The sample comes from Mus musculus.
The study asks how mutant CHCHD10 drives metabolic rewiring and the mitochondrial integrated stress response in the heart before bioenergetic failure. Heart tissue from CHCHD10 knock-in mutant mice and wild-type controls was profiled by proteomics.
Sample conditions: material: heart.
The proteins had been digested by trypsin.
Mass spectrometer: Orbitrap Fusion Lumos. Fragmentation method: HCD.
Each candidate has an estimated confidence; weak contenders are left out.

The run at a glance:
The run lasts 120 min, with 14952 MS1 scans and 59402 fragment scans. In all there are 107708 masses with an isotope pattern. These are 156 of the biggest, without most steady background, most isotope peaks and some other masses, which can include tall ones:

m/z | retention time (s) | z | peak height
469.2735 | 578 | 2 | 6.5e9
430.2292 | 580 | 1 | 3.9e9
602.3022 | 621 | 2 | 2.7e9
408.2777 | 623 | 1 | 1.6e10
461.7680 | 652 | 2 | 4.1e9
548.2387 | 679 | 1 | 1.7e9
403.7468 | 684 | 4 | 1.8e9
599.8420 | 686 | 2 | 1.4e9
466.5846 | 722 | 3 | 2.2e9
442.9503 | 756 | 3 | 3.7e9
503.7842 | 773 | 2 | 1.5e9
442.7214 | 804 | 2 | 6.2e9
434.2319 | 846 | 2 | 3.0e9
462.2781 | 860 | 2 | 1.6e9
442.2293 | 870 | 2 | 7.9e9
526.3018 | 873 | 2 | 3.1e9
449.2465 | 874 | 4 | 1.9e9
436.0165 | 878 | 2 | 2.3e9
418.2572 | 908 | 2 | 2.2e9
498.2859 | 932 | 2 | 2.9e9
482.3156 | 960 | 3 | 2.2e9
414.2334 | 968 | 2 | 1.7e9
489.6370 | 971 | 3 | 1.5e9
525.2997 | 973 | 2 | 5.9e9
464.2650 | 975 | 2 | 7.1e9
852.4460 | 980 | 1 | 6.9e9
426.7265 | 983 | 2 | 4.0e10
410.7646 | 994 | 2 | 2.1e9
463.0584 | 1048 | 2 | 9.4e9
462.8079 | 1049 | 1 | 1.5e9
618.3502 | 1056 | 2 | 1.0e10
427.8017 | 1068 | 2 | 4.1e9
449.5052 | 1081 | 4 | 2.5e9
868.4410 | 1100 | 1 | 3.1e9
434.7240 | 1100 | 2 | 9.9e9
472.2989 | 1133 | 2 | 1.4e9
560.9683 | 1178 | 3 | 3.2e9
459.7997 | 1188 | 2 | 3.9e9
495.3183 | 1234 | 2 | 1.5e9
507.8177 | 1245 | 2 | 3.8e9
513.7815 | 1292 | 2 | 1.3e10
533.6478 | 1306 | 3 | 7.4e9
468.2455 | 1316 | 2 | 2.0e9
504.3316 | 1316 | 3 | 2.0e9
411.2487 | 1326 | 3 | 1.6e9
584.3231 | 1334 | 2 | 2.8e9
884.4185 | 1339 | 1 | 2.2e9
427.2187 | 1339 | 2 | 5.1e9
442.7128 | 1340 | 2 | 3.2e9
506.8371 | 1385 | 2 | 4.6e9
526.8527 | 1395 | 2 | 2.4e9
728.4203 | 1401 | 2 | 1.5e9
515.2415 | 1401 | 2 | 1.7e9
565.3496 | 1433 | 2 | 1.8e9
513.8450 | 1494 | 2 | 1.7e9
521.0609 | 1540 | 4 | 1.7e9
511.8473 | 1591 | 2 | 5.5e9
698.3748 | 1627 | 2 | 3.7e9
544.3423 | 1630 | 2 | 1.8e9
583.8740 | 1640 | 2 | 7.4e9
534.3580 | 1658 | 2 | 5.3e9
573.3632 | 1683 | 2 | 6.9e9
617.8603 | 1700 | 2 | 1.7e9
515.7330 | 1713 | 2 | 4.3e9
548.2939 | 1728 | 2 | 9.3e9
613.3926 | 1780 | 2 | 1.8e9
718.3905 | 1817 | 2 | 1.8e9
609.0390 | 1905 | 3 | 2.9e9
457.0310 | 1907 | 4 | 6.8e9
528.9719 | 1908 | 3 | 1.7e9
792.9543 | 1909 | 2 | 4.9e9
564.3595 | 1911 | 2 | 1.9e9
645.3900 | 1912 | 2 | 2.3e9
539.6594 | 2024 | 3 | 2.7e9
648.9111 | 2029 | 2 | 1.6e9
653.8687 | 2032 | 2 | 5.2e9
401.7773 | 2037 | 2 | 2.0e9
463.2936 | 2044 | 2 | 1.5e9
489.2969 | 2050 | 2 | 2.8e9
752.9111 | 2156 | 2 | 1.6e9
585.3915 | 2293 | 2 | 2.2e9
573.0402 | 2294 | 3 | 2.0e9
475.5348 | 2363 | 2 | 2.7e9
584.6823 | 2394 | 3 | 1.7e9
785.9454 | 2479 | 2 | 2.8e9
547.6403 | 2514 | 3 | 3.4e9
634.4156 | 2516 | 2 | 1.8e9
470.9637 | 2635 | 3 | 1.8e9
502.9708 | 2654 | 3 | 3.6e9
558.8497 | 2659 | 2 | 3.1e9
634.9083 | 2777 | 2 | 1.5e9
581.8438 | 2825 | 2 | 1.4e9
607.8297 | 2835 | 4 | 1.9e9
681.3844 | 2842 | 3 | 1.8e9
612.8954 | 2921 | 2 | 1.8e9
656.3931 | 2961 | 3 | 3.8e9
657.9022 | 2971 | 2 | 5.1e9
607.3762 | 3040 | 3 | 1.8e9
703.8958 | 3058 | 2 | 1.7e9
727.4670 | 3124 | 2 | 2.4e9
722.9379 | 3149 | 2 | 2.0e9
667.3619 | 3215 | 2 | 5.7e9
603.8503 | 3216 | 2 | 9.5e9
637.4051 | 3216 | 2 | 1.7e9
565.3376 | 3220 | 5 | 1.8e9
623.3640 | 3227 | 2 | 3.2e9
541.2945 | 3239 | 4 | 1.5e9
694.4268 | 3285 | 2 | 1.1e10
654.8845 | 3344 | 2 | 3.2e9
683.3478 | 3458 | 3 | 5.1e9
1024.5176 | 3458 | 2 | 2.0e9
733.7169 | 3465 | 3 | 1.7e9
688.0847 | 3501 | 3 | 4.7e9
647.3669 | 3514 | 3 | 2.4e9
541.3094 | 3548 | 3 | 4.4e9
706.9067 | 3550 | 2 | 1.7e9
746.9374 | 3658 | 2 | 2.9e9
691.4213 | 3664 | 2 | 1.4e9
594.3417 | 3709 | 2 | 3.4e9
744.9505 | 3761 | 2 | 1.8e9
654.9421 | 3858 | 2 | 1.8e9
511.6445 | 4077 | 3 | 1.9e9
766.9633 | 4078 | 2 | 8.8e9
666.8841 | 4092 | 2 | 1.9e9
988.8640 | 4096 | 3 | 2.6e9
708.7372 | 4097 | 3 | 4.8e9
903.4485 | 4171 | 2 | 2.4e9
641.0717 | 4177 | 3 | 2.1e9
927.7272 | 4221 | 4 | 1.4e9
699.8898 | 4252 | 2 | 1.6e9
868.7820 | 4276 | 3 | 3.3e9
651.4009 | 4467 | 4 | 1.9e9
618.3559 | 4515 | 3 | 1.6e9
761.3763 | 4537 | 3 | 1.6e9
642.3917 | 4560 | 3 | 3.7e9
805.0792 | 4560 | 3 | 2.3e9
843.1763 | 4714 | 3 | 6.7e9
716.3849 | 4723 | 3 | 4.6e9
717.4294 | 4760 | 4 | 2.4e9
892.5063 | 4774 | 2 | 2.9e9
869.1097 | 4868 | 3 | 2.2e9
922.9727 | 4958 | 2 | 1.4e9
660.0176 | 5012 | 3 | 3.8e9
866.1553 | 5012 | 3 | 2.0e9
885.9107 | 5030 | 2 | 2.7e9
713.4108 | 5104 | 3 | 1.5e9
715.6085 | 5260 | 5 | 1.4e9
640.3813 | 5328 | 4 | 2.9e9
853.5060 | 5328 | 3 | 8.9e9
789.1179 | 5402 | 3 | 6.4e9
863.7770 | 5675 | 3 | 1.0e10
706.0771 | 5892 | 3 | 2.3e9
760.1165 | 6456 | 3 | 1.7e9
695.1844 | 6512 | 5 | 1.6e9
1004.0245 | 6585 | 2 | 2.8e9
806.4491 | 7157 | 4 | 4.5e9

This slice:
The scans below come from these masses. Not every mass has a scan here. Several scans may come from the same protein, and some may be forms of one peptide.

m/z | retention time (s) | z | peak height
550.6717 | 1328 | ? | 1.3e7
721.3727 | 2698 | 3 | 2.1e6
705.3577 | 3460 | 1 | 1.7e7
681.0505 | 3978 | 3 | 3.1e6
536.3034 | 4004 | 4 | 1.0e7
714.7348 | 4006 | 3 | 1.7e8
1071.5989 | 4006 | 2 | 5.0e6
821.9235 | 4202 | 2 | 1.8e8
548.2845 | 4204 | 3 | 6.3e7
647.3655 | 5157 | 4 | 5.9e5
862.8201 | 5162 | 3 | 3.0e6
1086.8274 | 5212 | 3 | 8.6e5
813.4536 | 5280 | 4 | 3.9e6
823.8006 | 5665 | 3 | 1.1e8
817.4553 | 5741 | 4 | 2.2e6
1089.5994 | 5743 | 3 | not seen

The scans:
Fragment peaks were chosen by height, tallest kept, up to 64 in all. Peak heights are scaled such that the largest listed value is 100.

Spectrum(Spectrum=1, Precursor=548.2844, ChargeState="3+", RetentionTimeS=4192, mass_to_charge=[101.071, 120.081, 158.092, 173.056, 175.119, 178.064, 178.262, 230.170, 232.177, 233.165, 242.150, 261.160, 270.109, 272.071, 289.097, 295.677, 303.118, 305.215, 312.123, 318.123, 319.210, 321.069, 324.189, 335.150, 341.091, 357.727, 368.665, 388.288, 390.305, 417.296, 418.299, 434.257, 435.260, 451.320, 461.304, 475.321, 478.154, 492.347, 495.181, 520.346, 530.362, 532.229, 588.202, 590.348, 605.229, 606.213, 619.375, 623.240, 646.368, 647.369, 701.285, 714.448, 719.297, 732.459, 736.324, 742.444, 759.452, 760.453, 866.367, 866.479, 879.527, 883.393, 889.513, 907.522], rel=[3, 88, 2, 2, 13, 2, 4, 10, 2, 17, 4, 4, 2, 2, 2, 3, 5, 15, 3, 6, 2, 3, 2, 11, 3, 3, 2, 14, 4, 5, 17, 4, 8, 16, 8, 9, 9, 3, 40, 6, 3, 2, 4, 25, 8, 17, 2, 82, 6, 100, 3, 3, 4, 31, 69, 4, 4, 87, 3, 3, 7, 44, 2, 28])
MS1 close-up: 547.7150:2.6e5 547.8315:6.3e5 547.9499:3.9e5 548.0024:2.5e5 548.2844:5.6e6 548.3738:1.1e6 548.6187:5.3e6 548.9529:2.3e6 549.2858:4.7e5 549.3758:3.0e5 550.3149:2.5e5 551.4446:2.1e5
Top candidate: (tmtpro)-LGDGLFLQC(cam)C(cam)R (prob. 0.99)
Fragment assignments: 647.369: b4+, 120.081: F immonium, 760.453: b5+, 623.240: y4+, 736.324: y5+, 883.393: y6+, 495.181: y3+, 732.459: a5+, 907.522: b6+, 590.348: b3+, 418.299: b1+, 233.165: int(LF-CO), 606.213: y4-NH3+, 305.215: intact tag, 175.119: y1+, 335.150: y2+, 475.321: b2+, 478.154: y3-NH3+, 605.229: y4-H2O+, 879.527: a6+, 318.123: y2-NH3+, 719.297: y5-NH3+, 261.160: int(LF), 390.305: a1+, 242.150: int(LQ), 742.444: b5-H2O+, 866.367: y6-NH3+, 321.069: int(C(cam)C(cam)), 312.123: y4++, 101.071: Q immonium, 889.513: b6-H2O+, 368.665: y5++, 158.092: y1-NH3+, 619.375: a4+, 173.056: int(GD), 289.097: int(QC(cam))

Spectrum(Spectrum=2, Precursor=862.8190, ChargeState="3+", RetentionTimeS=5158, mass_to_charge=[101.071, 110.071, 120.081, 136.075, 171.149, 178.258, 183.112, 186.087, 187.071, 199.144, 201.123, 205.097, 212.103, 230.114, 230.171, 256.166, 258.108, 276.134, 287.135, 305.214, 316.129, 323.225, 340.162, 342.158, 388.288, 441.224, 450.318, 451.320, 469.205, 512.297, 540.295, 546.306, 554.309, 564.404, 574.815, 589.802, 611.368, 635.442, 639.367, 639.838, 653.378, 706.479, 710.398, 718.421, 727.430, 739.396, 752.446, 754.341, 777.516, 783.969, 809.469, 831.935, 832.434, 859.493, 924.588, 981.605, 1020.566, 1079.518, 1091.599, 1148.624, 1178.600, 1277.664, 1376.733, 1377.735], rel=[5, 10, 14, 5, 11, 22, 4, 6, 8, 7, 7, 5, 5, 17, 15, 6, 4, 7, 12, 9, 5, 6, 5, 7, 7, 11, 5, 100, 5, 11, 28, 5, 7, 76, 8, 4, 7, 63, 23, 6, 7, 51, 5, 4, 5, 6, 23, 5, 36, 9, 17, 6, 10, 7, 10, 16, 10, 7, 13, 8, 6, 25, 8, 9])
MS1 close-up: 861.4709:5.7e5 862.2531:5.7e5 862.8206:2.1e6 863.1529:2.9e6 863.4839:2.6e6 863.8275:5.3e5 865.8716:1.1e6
Top candidate: VVGFHVLGPNAGEVTQGFAAALK(tmtpro) (prob. 0.99)
Fragment assignments: 451.320: y1+, 564.404: y2+, 635.442: y3+, 706.479: y4+, 777.516: y5+, 540.295: b5+, 1277.664: b13+, 752.446: b7+, 639.367: b6+, 809.469: b8+, 230.114: int(TQ), 981.605: y7+, 120.081: F immonium, 1091.599: b11+, 287.135: int(TQG), 441.224: int(VGFH), 171.149: a2+, 512.297: a5+, 1020.566: b10+, 924.588: y6+, 110.071: H immonium, 832.434: b17++ isotope, 1377.735: b14+ isotope, 305.214: intact tag, 1148.624: b12+, 574.815: b12++, 1376.733: b14+, 187.071: int(GE), 342.158: int(GFH), 276.134: int(GFA), 199.144: b2+, 611.368: a6+, 201.123: int(VT), 186.087: int(NA), 831.935: b17++, 739.396: b15++, 256.166: b3+, 546.306: b11++, 212.103: int(PN), 205.097: int(GF), 340.162: int(GPNA), 469.205: int(PNAGE), 101.071: Q immonium, 258.108: int(AGE), 183.112: int(VT-H2O)

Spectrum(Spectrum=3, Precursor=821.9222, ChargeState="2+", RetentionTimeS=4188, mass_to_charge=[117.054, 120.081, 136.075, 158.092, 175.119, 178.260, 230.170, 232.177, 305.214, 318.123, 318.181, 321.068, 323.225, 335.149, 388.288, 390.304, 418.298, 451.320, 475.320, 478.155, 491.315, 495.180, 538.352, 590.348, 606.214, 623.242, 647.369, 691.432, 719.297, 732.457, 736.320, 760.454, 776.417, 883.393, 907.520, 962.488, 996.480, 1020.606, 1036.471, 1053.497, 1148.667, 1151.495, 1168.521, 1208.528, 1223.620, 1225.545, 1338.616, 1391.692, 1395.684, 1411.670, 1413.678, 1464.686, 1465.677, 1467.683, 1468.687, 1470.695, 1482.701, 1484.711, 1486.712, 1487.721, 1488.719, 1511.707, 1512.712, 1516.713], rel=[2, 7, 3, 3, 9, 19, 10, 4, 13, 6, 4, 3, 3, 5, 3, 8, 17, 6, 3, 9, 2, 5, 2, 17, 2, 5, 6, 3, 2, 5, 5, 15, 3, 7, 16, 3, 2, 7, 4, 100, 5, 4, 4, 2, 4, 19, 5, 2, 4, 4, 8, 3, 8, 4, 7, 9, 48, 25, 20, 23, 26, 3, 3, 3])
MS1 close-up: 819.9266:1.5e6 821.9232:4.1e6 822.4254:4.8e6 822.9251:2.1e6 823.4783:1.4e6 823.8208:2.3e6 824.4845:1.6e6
Same neutral mass as scan 1, in a different charge state and at about the same time. The peaks in common include scan 1's b5+, b6+, y1+, y2+, y3+, y4+, y5+ and y6+.
Top candidate: (tmtpro)-LGDGLFLQC(cam)C(cam)R (prob. 0.99)
Fragment assignments: 1053.497: y8+, 1225.545: y10+, 590.348: b3+, 418.298: b1+, 907.520: b6+, 760.454: b5+, 305.214: intact tag, 175.119: y1+, 478.155: y3-NH3+, 390.304: a1+, 120.081: F immonium, 883.393: y6+, 1020.606: b7+, 318.123: y2-NH3+, 647.369: b4+, 736.320: y5+, 495.180: y3+, 623.242: y4+, 732.457: a5+, 335.149: y2+, 1148.667: b8+, 1168.521: y9+, 1151.495: y9-NH3+, 1036.471: y8-NH3+, 318.181: int(GLF), 158.092: y1-NH3+, 475.320: b2+, 321.068: int(C(cam)C(cam)), 606.214: y4-NH3+, 1208.528: y10-NH3+, 996.480: y7+, 719.297: y5-NH3+

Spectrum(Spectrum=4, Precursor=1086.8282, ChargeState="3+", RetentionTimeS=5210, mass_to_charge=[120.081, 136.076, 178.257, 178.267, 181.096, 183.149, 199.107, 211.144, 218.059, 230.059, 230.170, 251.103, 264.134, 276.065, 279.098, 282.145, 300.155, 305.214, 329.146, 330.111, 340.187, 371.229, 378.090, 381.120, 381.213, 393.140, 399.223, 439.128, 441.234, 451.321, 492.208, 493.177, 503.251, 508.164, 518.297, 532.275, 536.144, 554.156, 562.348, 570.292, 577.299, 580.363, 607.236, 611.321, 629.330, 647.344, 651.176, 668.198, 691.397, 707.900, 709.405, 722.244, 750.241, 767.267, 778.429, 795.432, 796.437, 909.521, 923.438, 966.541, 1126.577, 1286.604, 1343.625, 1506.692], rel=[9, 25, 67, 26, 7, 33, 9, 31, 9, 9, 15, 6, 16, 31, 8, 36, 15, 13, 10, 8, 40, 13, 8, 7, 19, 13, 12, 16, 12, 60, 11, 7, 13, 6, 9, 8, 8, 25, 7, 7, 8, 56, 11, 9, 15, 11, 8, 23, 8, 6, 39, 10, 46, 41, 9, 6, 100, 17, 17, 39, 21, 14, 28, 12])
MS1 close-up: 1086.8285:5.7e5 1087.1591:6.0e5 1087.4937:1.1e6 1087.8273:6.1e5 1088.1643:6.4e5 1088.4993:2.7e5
Top candidate: C(cam)DYDNVPTTVFTPLEYGC(cam)C(cam)GLSEEK(tmtpro) (prob. 0.99)
Fragment assignments: 796.437: y4+, 451.321: y1+, 580.363: y2+, 750.241: b6-NH3+, 767.267: b6+, 340.187: int(PLE), 709.405: y3+, 966.541: y6+, 282.145: int(PTT-H2O), 183.149: int(PL-CO), 276.065: b2+, 211.144: int(PL), 1343.625: y9+, 136.076: Y immonium, 554.156: b4+, 668.198: b5+, 1126.577: y7+, 923.438: y13++, 909.521: y5+, 439.128: b3+, 300.155: int(PTT), 1286.604: y8+, 393.140: int(YDN), 503.251: int(PLEY), 305.214: intact tag, 1506.692: y10+, 441.234: int(TPLE), 399.223: int(VPTT), 492.208: int(YDNV), 647.344: int(PTTVFT), 329.146: int(DNV), 778.429: y4-H2O+, 120.081: F immonium, 199.107: int(PT), 218.059: int(GC(cam)), 691.397: y3-H2O+, 378.090: int(GC(cam)C(cam)), 279.098: int(DY), 536.144: b4-H2O+, 651.176: b5-NH3+, 181.096: int(PT-H2O), 381.120: int(YGC(cam)), 562.348: y2-H2O+, 251.103: int(DY-CO), 508.164: int(DYDN)

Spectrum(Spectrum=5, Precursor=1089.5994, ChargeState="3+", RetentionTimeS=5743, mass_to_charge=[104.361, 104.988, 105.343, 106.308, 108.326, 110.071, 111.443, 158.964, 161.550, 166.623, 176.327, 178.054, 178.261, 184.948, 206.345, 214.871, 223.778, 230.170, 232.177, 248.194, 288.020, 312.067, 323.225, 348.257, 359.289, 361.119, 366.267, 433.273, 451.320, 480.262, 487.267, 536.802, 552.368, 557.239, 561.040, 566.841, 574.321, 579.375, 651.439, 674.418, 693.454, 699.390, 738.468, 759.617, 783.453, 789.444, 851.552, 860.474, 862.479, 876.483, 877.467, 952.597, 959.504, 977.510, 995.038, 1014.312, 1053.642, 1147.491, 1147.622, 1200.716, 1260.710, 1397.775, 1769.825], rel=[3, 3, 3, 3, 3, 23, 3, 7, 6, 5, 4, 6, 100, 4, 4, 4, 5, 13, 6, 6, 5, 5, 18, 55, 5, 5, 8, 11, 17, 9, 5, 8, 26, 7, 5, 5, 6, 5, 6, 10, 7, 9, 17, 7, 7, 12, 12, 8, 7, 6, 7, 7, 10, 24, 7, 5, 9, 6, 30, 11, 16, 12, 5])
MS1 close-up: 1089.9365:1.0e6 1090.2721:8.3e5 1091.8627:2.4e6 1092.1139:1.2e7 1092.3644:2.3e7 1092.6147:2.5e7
Top candidate: (tmtpro)-QQLDSTIGIHPVC(cam)AEIFTTLSVTK(tmtpro) (prob. 0.90)
Fragment assignments: 1147.622: b8+, 552.368: y2+, 977.510: b6+, 110.071: H immonium, 738.468: y4+, 451.320: y1+, 1260.710: b9+, 851.552: y5+, 1397.775: b10+, 789.444: b4+, 1200.716: y8+, 433.273: b1+, 959.504: b6-H2O+, 674.418: b3+, 1053.642: y7+, 699.390: b10++, 557.239: int(PVC(cam)AE), 877.467: b13++, 952.597: y6+, 995.038: y15-H2O++, 651.439: y3+, 876.483: b5+, 361.119: int(C(cam)AE)

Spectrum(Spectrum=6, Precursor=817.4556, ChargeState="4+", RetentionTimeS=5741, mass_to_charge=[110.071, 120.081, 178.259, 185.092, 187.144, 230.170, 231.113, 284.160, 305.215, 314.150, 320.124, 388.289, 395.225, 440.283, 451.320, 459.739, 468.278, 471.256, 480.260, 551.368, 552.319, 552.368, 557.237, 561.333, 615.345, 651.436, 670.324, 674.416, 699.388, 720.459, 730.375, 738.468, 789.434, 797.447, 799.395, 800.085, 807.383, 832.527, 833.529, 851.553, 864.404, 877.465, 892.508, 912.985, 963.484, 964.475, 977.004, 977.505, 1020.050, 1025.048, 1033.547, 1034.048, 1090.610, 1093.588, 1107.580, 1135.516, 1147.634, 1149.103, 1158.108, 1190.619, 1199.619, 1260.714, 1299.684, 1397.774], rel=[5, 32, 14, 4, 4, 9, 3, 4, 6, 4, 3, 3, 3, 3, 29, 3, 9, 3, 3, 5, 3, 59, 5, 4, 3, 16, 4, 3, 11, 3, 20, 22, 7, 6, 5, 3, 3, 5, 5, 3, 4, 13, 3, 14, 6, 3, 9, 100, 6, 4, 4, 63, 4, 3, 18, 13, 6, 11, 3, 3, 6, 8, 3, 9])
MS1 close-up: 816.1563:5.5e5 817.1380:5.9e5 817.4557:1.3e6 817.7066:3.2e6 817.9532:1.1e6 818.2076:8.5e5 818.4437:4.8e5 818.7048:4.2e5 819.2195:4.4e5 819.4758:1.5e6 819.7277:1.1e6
The same neutral mass as scan 5, in a different charge state and at about the same time. Shared peaks include scan 5's b10+, b10++, b13++, y1+, y2+, y3+, y4+ and y5+.
Top candidate: (tmtpro)-QQLDSTIGIHPVC(cam)AEIFTTLSVTK(tmtpro) (prob. 0.99)
Fragment assignments: 1034.048: b16++, 552.368: y2+, 120.081: F immonium, 451.320: y1+, 738.468: y4+, 1107.580: b17++, 651.436: y3+, 912.985: b14++, 877.465: b13++, 1149.103: b18-H2O++, 699.388: b10++, 1397.774: b10+, 1260.714: b9+, 797.447: b12++, 305.215: intact tag, 1147.634: b8+, 1199.619: b19-H2O++, 557.237: int(PVC(cam)AE), 110.071: H immonium, 670.324: int(PVC(cam)AEI), 1025.048: b16-H2O++, 561.333: b2+, 1090.610: b7+, 851.553: y5+, 1158.108: b18++, 1299.684: b21-H2O++, 674.416: b3+, 720.459: y4-H2O+

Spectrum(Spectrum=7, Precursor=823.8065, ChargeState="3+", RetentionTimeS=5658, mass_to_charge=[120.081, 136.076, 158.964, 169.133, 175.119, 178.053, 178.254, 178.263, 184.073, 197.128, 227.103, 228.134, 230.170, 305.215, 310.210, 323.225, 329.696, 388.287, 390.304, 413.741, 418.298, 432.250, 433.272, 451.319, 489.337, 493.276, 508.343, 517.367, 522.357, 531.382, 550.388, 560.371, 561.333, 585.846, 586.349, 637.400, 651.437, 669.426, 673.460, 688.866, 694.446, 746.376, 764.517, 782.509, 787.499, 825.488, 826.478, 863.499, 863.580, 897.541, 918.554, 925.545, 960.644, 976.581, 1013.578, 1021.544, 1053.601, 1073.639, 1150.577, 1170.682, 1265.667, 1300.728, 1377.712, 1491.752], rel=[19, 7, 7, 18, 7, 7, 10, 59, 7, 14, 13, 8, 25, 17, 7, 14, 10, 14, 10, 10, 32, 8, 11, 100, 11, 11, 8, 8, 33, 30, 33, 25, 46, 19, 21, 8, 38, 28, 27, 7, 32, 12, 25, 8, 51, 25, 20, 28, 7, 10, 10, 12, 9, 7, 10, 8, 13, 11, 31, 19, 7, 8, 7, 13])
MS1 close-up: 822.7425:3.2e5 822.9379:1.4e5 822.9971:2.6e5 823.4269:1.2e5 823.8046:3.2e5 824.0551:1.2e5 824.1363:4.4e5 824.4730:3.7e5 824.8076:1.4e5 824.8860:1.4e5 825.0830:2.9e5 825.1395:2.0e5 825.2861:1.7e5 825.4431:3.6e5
Top candidate: (tmtpro)-QQPPAVQFVPPLPEWK(tmtpro) (prob. 0.90)
Fragment assignments: 451.319: y1+, 561.333: b2+, 863.499: y4+, 586.349: y7++ isotope, 826.478: b5+, 120.081: F immonium, 1170.682: y7+, 585.846: y7++, 305.215: intact tag, 1053.601: b7+, 925.545: b6+, 433.272: b1+, 493.276: int(PPAVQ), 1073.639: y6+, 432.250: y4++, 637.400: y2+, 976.581: y5+

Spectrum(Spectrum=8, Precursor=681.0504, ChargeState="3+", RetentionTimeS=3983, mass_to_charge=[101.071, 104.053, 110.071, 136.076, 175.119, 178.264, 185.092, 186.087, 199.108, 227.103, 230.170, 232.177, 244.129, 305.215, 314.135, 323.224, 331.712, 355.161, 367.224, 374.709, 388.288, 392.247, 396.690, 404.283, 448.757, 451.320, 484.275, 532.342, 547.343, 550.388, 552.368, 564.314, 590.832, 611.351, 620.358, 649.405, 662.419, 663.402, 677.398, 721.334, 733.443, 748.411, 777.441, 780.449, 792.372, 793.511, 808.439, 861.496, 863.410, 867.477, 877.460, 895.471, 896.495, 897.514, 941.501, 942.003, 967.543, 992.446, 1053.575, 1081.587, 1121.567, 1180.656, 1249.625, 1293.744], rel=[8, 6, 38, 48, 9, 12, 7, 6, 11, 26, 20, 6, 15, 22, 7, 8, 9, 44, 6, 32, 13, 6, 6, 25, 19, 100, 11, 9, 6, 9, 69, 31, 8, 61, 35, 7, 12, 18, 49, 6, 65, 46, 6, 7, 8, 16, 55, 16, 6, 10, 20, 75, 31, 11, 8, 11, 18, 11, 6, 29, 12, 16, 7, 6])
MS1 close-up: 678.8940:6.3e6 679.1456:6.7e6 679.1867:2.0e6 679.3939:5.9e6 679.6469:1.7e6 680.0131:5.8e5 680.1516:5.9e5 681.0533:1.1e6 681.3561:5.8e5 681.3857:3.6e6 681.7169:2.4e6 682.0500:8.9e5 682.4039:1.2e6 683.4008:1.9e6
Top candidate: (tmtpro)-SLDLYANVIHC(cam)K(tmtpro) (prob. 0.99)
Fragment assignments: 451.320: y1+, 733.443: b4+, 611.351: y2+, 136.076: Y immonium, 748.411: y3+, 110.071: H immonium, 620.358: b3+, 374.709: y3++, 1081.587: b7+, 305.215: intact tag, 967.543: b6+, 861.496: y4+, 1180.656: b8+, 392.247: b1+, 1293.744: b9+, 186.087: int(AN)

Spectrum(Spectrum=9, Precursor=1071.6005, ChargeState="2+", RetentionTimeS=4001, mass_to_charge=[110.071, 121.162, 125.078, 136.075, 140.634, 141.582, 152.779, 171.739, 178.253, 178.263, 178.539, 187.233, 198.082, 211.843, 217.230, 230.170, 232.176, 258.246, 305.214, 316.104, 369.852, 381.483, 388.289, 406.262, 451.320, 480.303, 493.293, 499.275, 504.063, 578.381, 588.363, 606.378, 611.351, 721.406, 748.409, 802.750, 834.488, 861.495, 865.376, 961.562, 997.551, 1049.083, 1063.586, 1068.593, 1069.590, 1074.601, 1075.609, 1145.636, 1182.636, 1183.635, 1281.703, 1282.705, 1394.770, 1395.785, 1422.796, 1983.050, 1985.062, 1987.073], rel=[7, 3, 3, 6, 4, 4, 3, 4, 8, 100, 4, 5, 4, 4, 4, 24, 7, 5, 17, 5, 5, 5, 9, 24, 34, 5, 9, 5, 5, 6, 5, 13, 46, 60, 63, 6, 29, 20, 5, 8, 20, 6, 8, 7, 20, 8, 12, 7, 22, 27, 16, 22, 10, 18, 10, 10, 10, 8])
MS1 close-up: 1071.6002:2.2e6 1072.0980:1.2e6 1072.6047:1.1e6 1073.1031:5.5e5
Against scan 8, this peptide measures about 101.06 Da heavier. Recurring here: scan 8's y1+, y2+, y3+ and y4+. Shifted by that mass: scan 8's b1+ to 493.293 (b2+ here), b3+ to 721.406 (b4+ here), b4+ to 834.488 (b5+ here), b6+ to 1068.593 (b7+ here), b7+ to 1182.636 (b8+ here).
Top candidate: (tmtpro)-TSLDLYANVIHC(cam)K(tmtpro) (prob. 0.99)
Fragment assignments: 748.409: y3+, 721.406: b4+, 611.351: y2+, 451.320: y1+, 834.488: b5+, 1183.635: b8+ isotope, 406.262: b1+, 1282.705: b9+ isotope, 1182.636: b8+, 861.495: y4+, 997.551: b6+, 305.214: intact tag, 1281.703: b9+, 606.378: b3+, 493.293: b2+, 1074.601: y6+, 110.071: H immonium, 1068.593: b7+, 1145.636: y7+, 578.381: a3+, 136.075: Y immonium, 588.363: b3-H2O+

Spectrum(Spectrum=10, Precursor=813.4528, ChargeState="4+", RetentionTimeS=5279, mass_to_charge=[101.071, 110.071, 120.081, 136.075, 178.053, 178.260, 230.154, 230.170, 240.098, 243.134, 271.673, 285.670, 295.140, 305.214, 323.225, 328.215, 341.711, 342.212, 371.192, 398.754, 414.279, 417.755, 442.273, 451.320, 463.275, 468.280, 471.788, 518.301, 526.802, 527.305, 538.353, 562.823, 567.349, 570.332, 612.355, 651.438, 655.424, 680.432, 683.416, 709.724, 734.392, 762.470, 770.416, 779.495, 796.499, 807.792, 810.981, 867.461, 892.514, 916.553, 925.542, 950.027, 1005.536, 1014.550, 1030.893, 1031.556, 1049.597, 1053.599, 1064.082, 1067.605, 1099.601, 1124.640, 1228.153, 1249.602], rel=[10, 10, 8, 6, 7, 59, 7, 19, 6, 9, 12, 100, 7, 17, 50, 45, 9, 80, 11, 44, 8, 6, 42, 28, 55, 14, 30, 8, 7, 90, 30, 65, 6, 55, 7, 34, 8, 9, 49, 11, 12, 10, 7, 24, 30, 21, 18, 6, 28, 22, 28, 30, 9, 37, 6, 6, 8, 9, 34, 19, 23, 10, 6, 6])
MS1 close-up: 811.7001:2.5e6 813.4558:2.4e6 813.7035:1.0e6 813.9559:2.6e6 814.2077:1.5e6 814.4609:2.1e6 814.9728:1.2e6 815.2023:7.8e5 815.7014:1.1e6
Top candidate: not identified

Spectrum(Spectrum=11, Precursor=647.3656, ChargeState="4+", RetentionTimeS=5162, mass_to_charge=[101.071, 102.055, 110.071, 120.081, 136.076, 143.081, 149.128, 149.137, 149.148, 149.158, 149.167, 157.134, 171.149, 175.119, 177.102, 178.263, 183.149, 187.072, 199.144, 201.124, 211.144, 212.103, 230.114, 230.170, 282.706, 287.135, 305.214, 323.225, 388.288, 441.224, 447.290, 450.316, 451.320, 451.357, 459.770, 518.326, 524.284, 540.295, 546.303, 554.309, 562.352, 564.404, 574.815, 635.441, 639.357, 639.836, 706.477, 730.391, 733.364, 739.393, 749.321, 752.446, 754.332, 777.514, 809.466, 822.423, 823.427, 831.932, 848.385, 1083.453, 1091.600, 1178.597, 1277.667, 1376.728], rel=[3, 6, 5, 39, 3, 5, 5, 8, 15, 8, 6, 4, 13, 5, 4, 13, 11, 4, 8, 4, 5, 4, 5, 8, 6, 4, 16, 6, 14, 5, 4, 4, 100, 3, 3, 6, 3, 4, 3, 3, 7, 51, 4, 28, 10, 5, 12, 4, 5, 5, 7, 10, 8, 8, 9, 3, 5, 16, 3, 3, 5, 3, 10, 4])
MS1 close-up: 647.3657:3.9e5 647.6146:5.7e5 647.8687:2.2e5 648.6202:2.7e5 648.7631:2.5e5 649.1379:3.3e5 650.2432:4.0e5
The same neutral mass as scan 2, in a different charge state and at about the same time. The peaks in common include that scan's b14+, b15++, b17++, y1+, y2+, y3+, y4+ and y5+.
Top candidate: VVGFHVLGPNAGEVTQGFAAALK(tmtpro) (prob. 0.99)
Fragment assignments: 451.320: y1+, 564.404: y2+, 120.081: F immonium, 635.441: y3+, 305.214: intact tag, 831.932: b17++, 171.149: a2+, 706.477: y4+, 639.357: b6+, 752.446: b7+, 1277.667: b13+, 809.466: b8+, 199.144: b2+, 777.514: y5+, 282.706: y2++, 102.055: E immonium, 110.071: H immonium, 823.427: b17-NH3++, 1091.600: b11+, 441.224: int(VGFH), 143.081: int(AA), 739.393: b15++, 230.114: int(TQ), 201.124: int(VT), 287.135: int(TQG), 540.295: b5+, 574.815: b12++, 1376.728: b14+, 187.072: int(GE), 212.103: int(PN), 730.391: b15-H2O++, 546.303: b11++, 101.071: Q immonium

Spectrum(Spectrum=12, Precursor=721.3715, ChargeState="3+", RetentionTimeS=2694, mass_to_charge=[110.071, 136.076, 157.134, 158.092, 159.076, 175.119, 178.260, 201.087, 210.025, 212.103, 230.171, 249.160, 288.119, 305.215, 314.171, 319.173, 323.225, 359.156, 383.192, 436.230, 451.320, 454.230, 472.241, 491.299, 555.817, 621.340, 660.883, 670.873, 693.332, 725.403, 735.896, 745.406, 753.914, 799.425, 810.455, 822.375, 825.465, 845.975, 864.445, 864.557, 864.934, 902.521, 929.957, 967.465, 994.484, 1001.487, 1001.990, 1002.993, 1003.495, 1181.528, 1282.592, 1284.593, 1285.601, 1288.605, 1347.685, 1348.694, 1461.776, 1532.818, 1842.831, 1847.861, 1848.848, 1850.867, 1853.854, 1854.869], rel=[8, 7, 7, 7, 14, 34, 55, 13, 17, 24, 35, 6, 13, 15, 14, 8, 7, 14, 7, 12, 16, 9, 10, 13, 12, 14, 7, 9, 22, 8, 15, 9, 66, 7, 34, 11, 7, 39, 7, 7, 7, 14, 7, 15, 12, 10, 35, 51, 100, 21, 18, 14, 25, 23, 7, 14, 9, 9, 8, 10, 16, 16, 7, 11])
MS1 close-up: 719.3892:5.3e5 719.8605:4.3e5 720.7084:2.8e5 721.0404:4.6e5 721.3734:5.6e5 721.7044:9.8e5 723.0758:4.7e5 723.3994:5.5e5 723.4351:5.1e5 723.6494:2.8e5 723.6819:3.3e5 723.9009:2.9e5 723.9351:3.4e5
Top candidate: (tmtpro)-EK(tmtpro)DEMVEQEFNR (prob. 0.99)
Fragment assignments: 175.119: y1+, 693.332: y5+, 1181.528: y9+, 305.215: intact tag, 621.340: b5++, 491.299: b3++, 436.230: y3+, 555.817: b4++, 822.375: y6+, 670.873: b6++, 864.934: y11++, 799.425: b8++, 158.092: y1-NH3+

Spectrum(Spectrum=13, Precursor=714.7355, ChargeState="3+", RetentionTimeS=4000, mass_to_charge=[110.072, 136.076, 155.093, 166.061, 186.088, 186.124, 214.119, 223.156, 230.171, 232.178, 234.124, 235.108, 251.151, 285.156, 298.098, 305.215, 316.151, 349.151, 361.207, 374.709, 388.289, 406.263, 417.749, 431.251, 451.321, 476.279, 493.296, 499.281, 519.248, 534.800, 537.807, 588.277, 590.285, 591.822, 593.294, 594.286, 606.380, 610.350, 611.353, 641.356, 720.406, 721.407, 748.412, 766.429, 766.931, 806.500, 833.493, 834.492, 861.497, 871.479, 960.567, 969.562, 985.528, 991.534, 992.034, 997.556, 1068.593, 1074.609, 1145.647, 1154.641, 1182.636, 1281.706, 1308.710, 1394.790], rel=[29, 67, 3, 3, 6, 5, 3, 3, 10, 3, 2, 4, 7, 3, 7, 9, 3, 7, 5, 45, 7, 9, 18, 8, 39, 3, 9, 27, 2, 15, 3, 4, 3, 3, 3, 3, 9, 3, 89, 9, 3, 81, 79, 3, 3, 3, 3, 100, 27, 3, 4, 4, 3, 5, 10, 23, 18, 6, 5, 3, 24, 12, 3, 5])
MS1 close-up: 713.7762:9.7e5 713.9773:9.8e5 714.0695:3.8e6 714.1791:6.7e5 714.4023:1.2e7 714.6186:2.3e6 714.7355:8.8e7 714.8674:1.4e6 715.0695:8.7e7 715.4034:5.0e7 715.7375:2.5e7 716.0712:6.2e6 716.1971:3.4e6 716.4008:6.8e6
Same neutral mass as scan 9, at another charge and at about the same time. The peaks in common include scan 9's b8+, b9+, y1+, y2+, y3+, y4+, y6+ and y7+.
Top candidate: (tmtpro)-TSLDLYANVIHC(cam)K(tmtpro) (prob. 0.99)
Fragment assignments: 834.492: b5+, 611.353: y2+, 721.407: b4+, 748.412: y3+, 136.076: Y immonium, 374.709: y3++, 451.321: y1+, 110.072: H immonium, 861.497: y4+, 1182.636: b8+, 997.556: b6+, 1068.593: b7+, 1281.706: b9+, 406.263: b1+, 606.380: b3+, 305.215: intact tag, 493.296: b2+, 431.251: y4++, 298.098: int(HC(cam)), 251.151: int(IH), 349.151: int(YAN), 186.088: int(AN), 1074.609: y6+, 1394.790: b10+, 1145.647: y7+, 186.124: int(NV-CO), 960.567: y5+, 969.562: a6+, 235.108: int(YA), 806.500: a5+, 537.807: y6++, 1154.641: a8+, 285.156: int(ANV), 214.119: int(NV), 766.931: b11++ isotope, 1308.710: y8+, 223.156: int(IH-CO), 316.151: int(SLD), 766.429: b11++

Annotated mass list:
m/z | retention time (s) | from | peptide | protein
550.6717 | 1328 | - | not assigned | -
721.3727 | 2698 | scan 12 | (tmtpro)-EK(tmtpro)DEMVEQEFNR | Kdm1a
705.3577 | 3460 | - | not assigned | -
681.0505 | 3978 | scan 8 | (tmtpro)-SLDLYANVIHC(cam)K(tmtpro) | Idh3g
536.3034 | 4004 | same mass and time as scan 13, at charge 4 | (tmtpro)-TSLDLYANVIHC(cam)K(tmtpro) | Idh3g
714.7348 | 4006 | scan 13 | (tmtpro)-TSLDLYANVIHC(cam)K(tmtpro) | Idh3g
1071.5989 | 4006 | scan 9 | (tmtpro)-TSLDLYANVIHC(cam)K(tmtpro) | Idh3g
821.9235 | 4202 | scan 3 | (tmtpro)-LGDGLFLQC(cam)C(cam)R | Idh3g
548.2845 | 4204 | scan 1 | (tmtpro)-LGDGLFLQC(cam)C(cam)R | Idh3g
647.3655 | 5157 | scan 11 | VVGFHVLGPNAGEVTQGFAAALK(tmtpro) | Txnrd1
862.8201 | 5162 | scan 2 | VVGFHVLGPNAGEVTQGFAAALK(tmtpro) | Txnrd1
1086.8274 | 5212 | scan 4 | C(cam)DYDNVPTTVFTPLEYGC(cam)C(cam)GLSEEK(tmtpro) | Txnrd1
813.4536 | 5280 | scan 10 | not assigned | -
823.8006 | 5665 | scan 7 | (tmtpro)-QQPPAVQFVPPLPEWK(tmtpro) | Kdm1a
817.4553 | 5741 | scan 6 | (tmtpro)-QQLDSTIGIHPVC(cam)AEIFTTLSVTK(tmtpro) | Txnrd1
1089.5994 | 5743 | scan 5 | (tmtpro)-QQLDSTIGIHPVC(cam)AEIFTTLSVTK(tmtpro) | Txnrd1

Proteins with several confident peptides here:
- Scans 1, 3, 8, 9 and 13: 3 peptides of Isocitrate dehydrogenase [NAD] subunit gamma 1, mitochondrial (Idh3g, P70404). These scans cover residues 137-149 and 227-237 of its 393 residues.
- Scans 2, 4, 5, 6 and 11: 3 peptides of Thioredoxin reductase 1, cytoplasmic (Txnrd1, Q9JMH6). These scans cover residues 479-503, 549-571 and 577-600 of its 613 residues.
- Scans 7 and 12: 2 peptides of Lysine-specific histone demethylase 1A (Kdm1a, Q6ZQ88). These scans cover residues 374-385 and 633-648 of its 853 residues.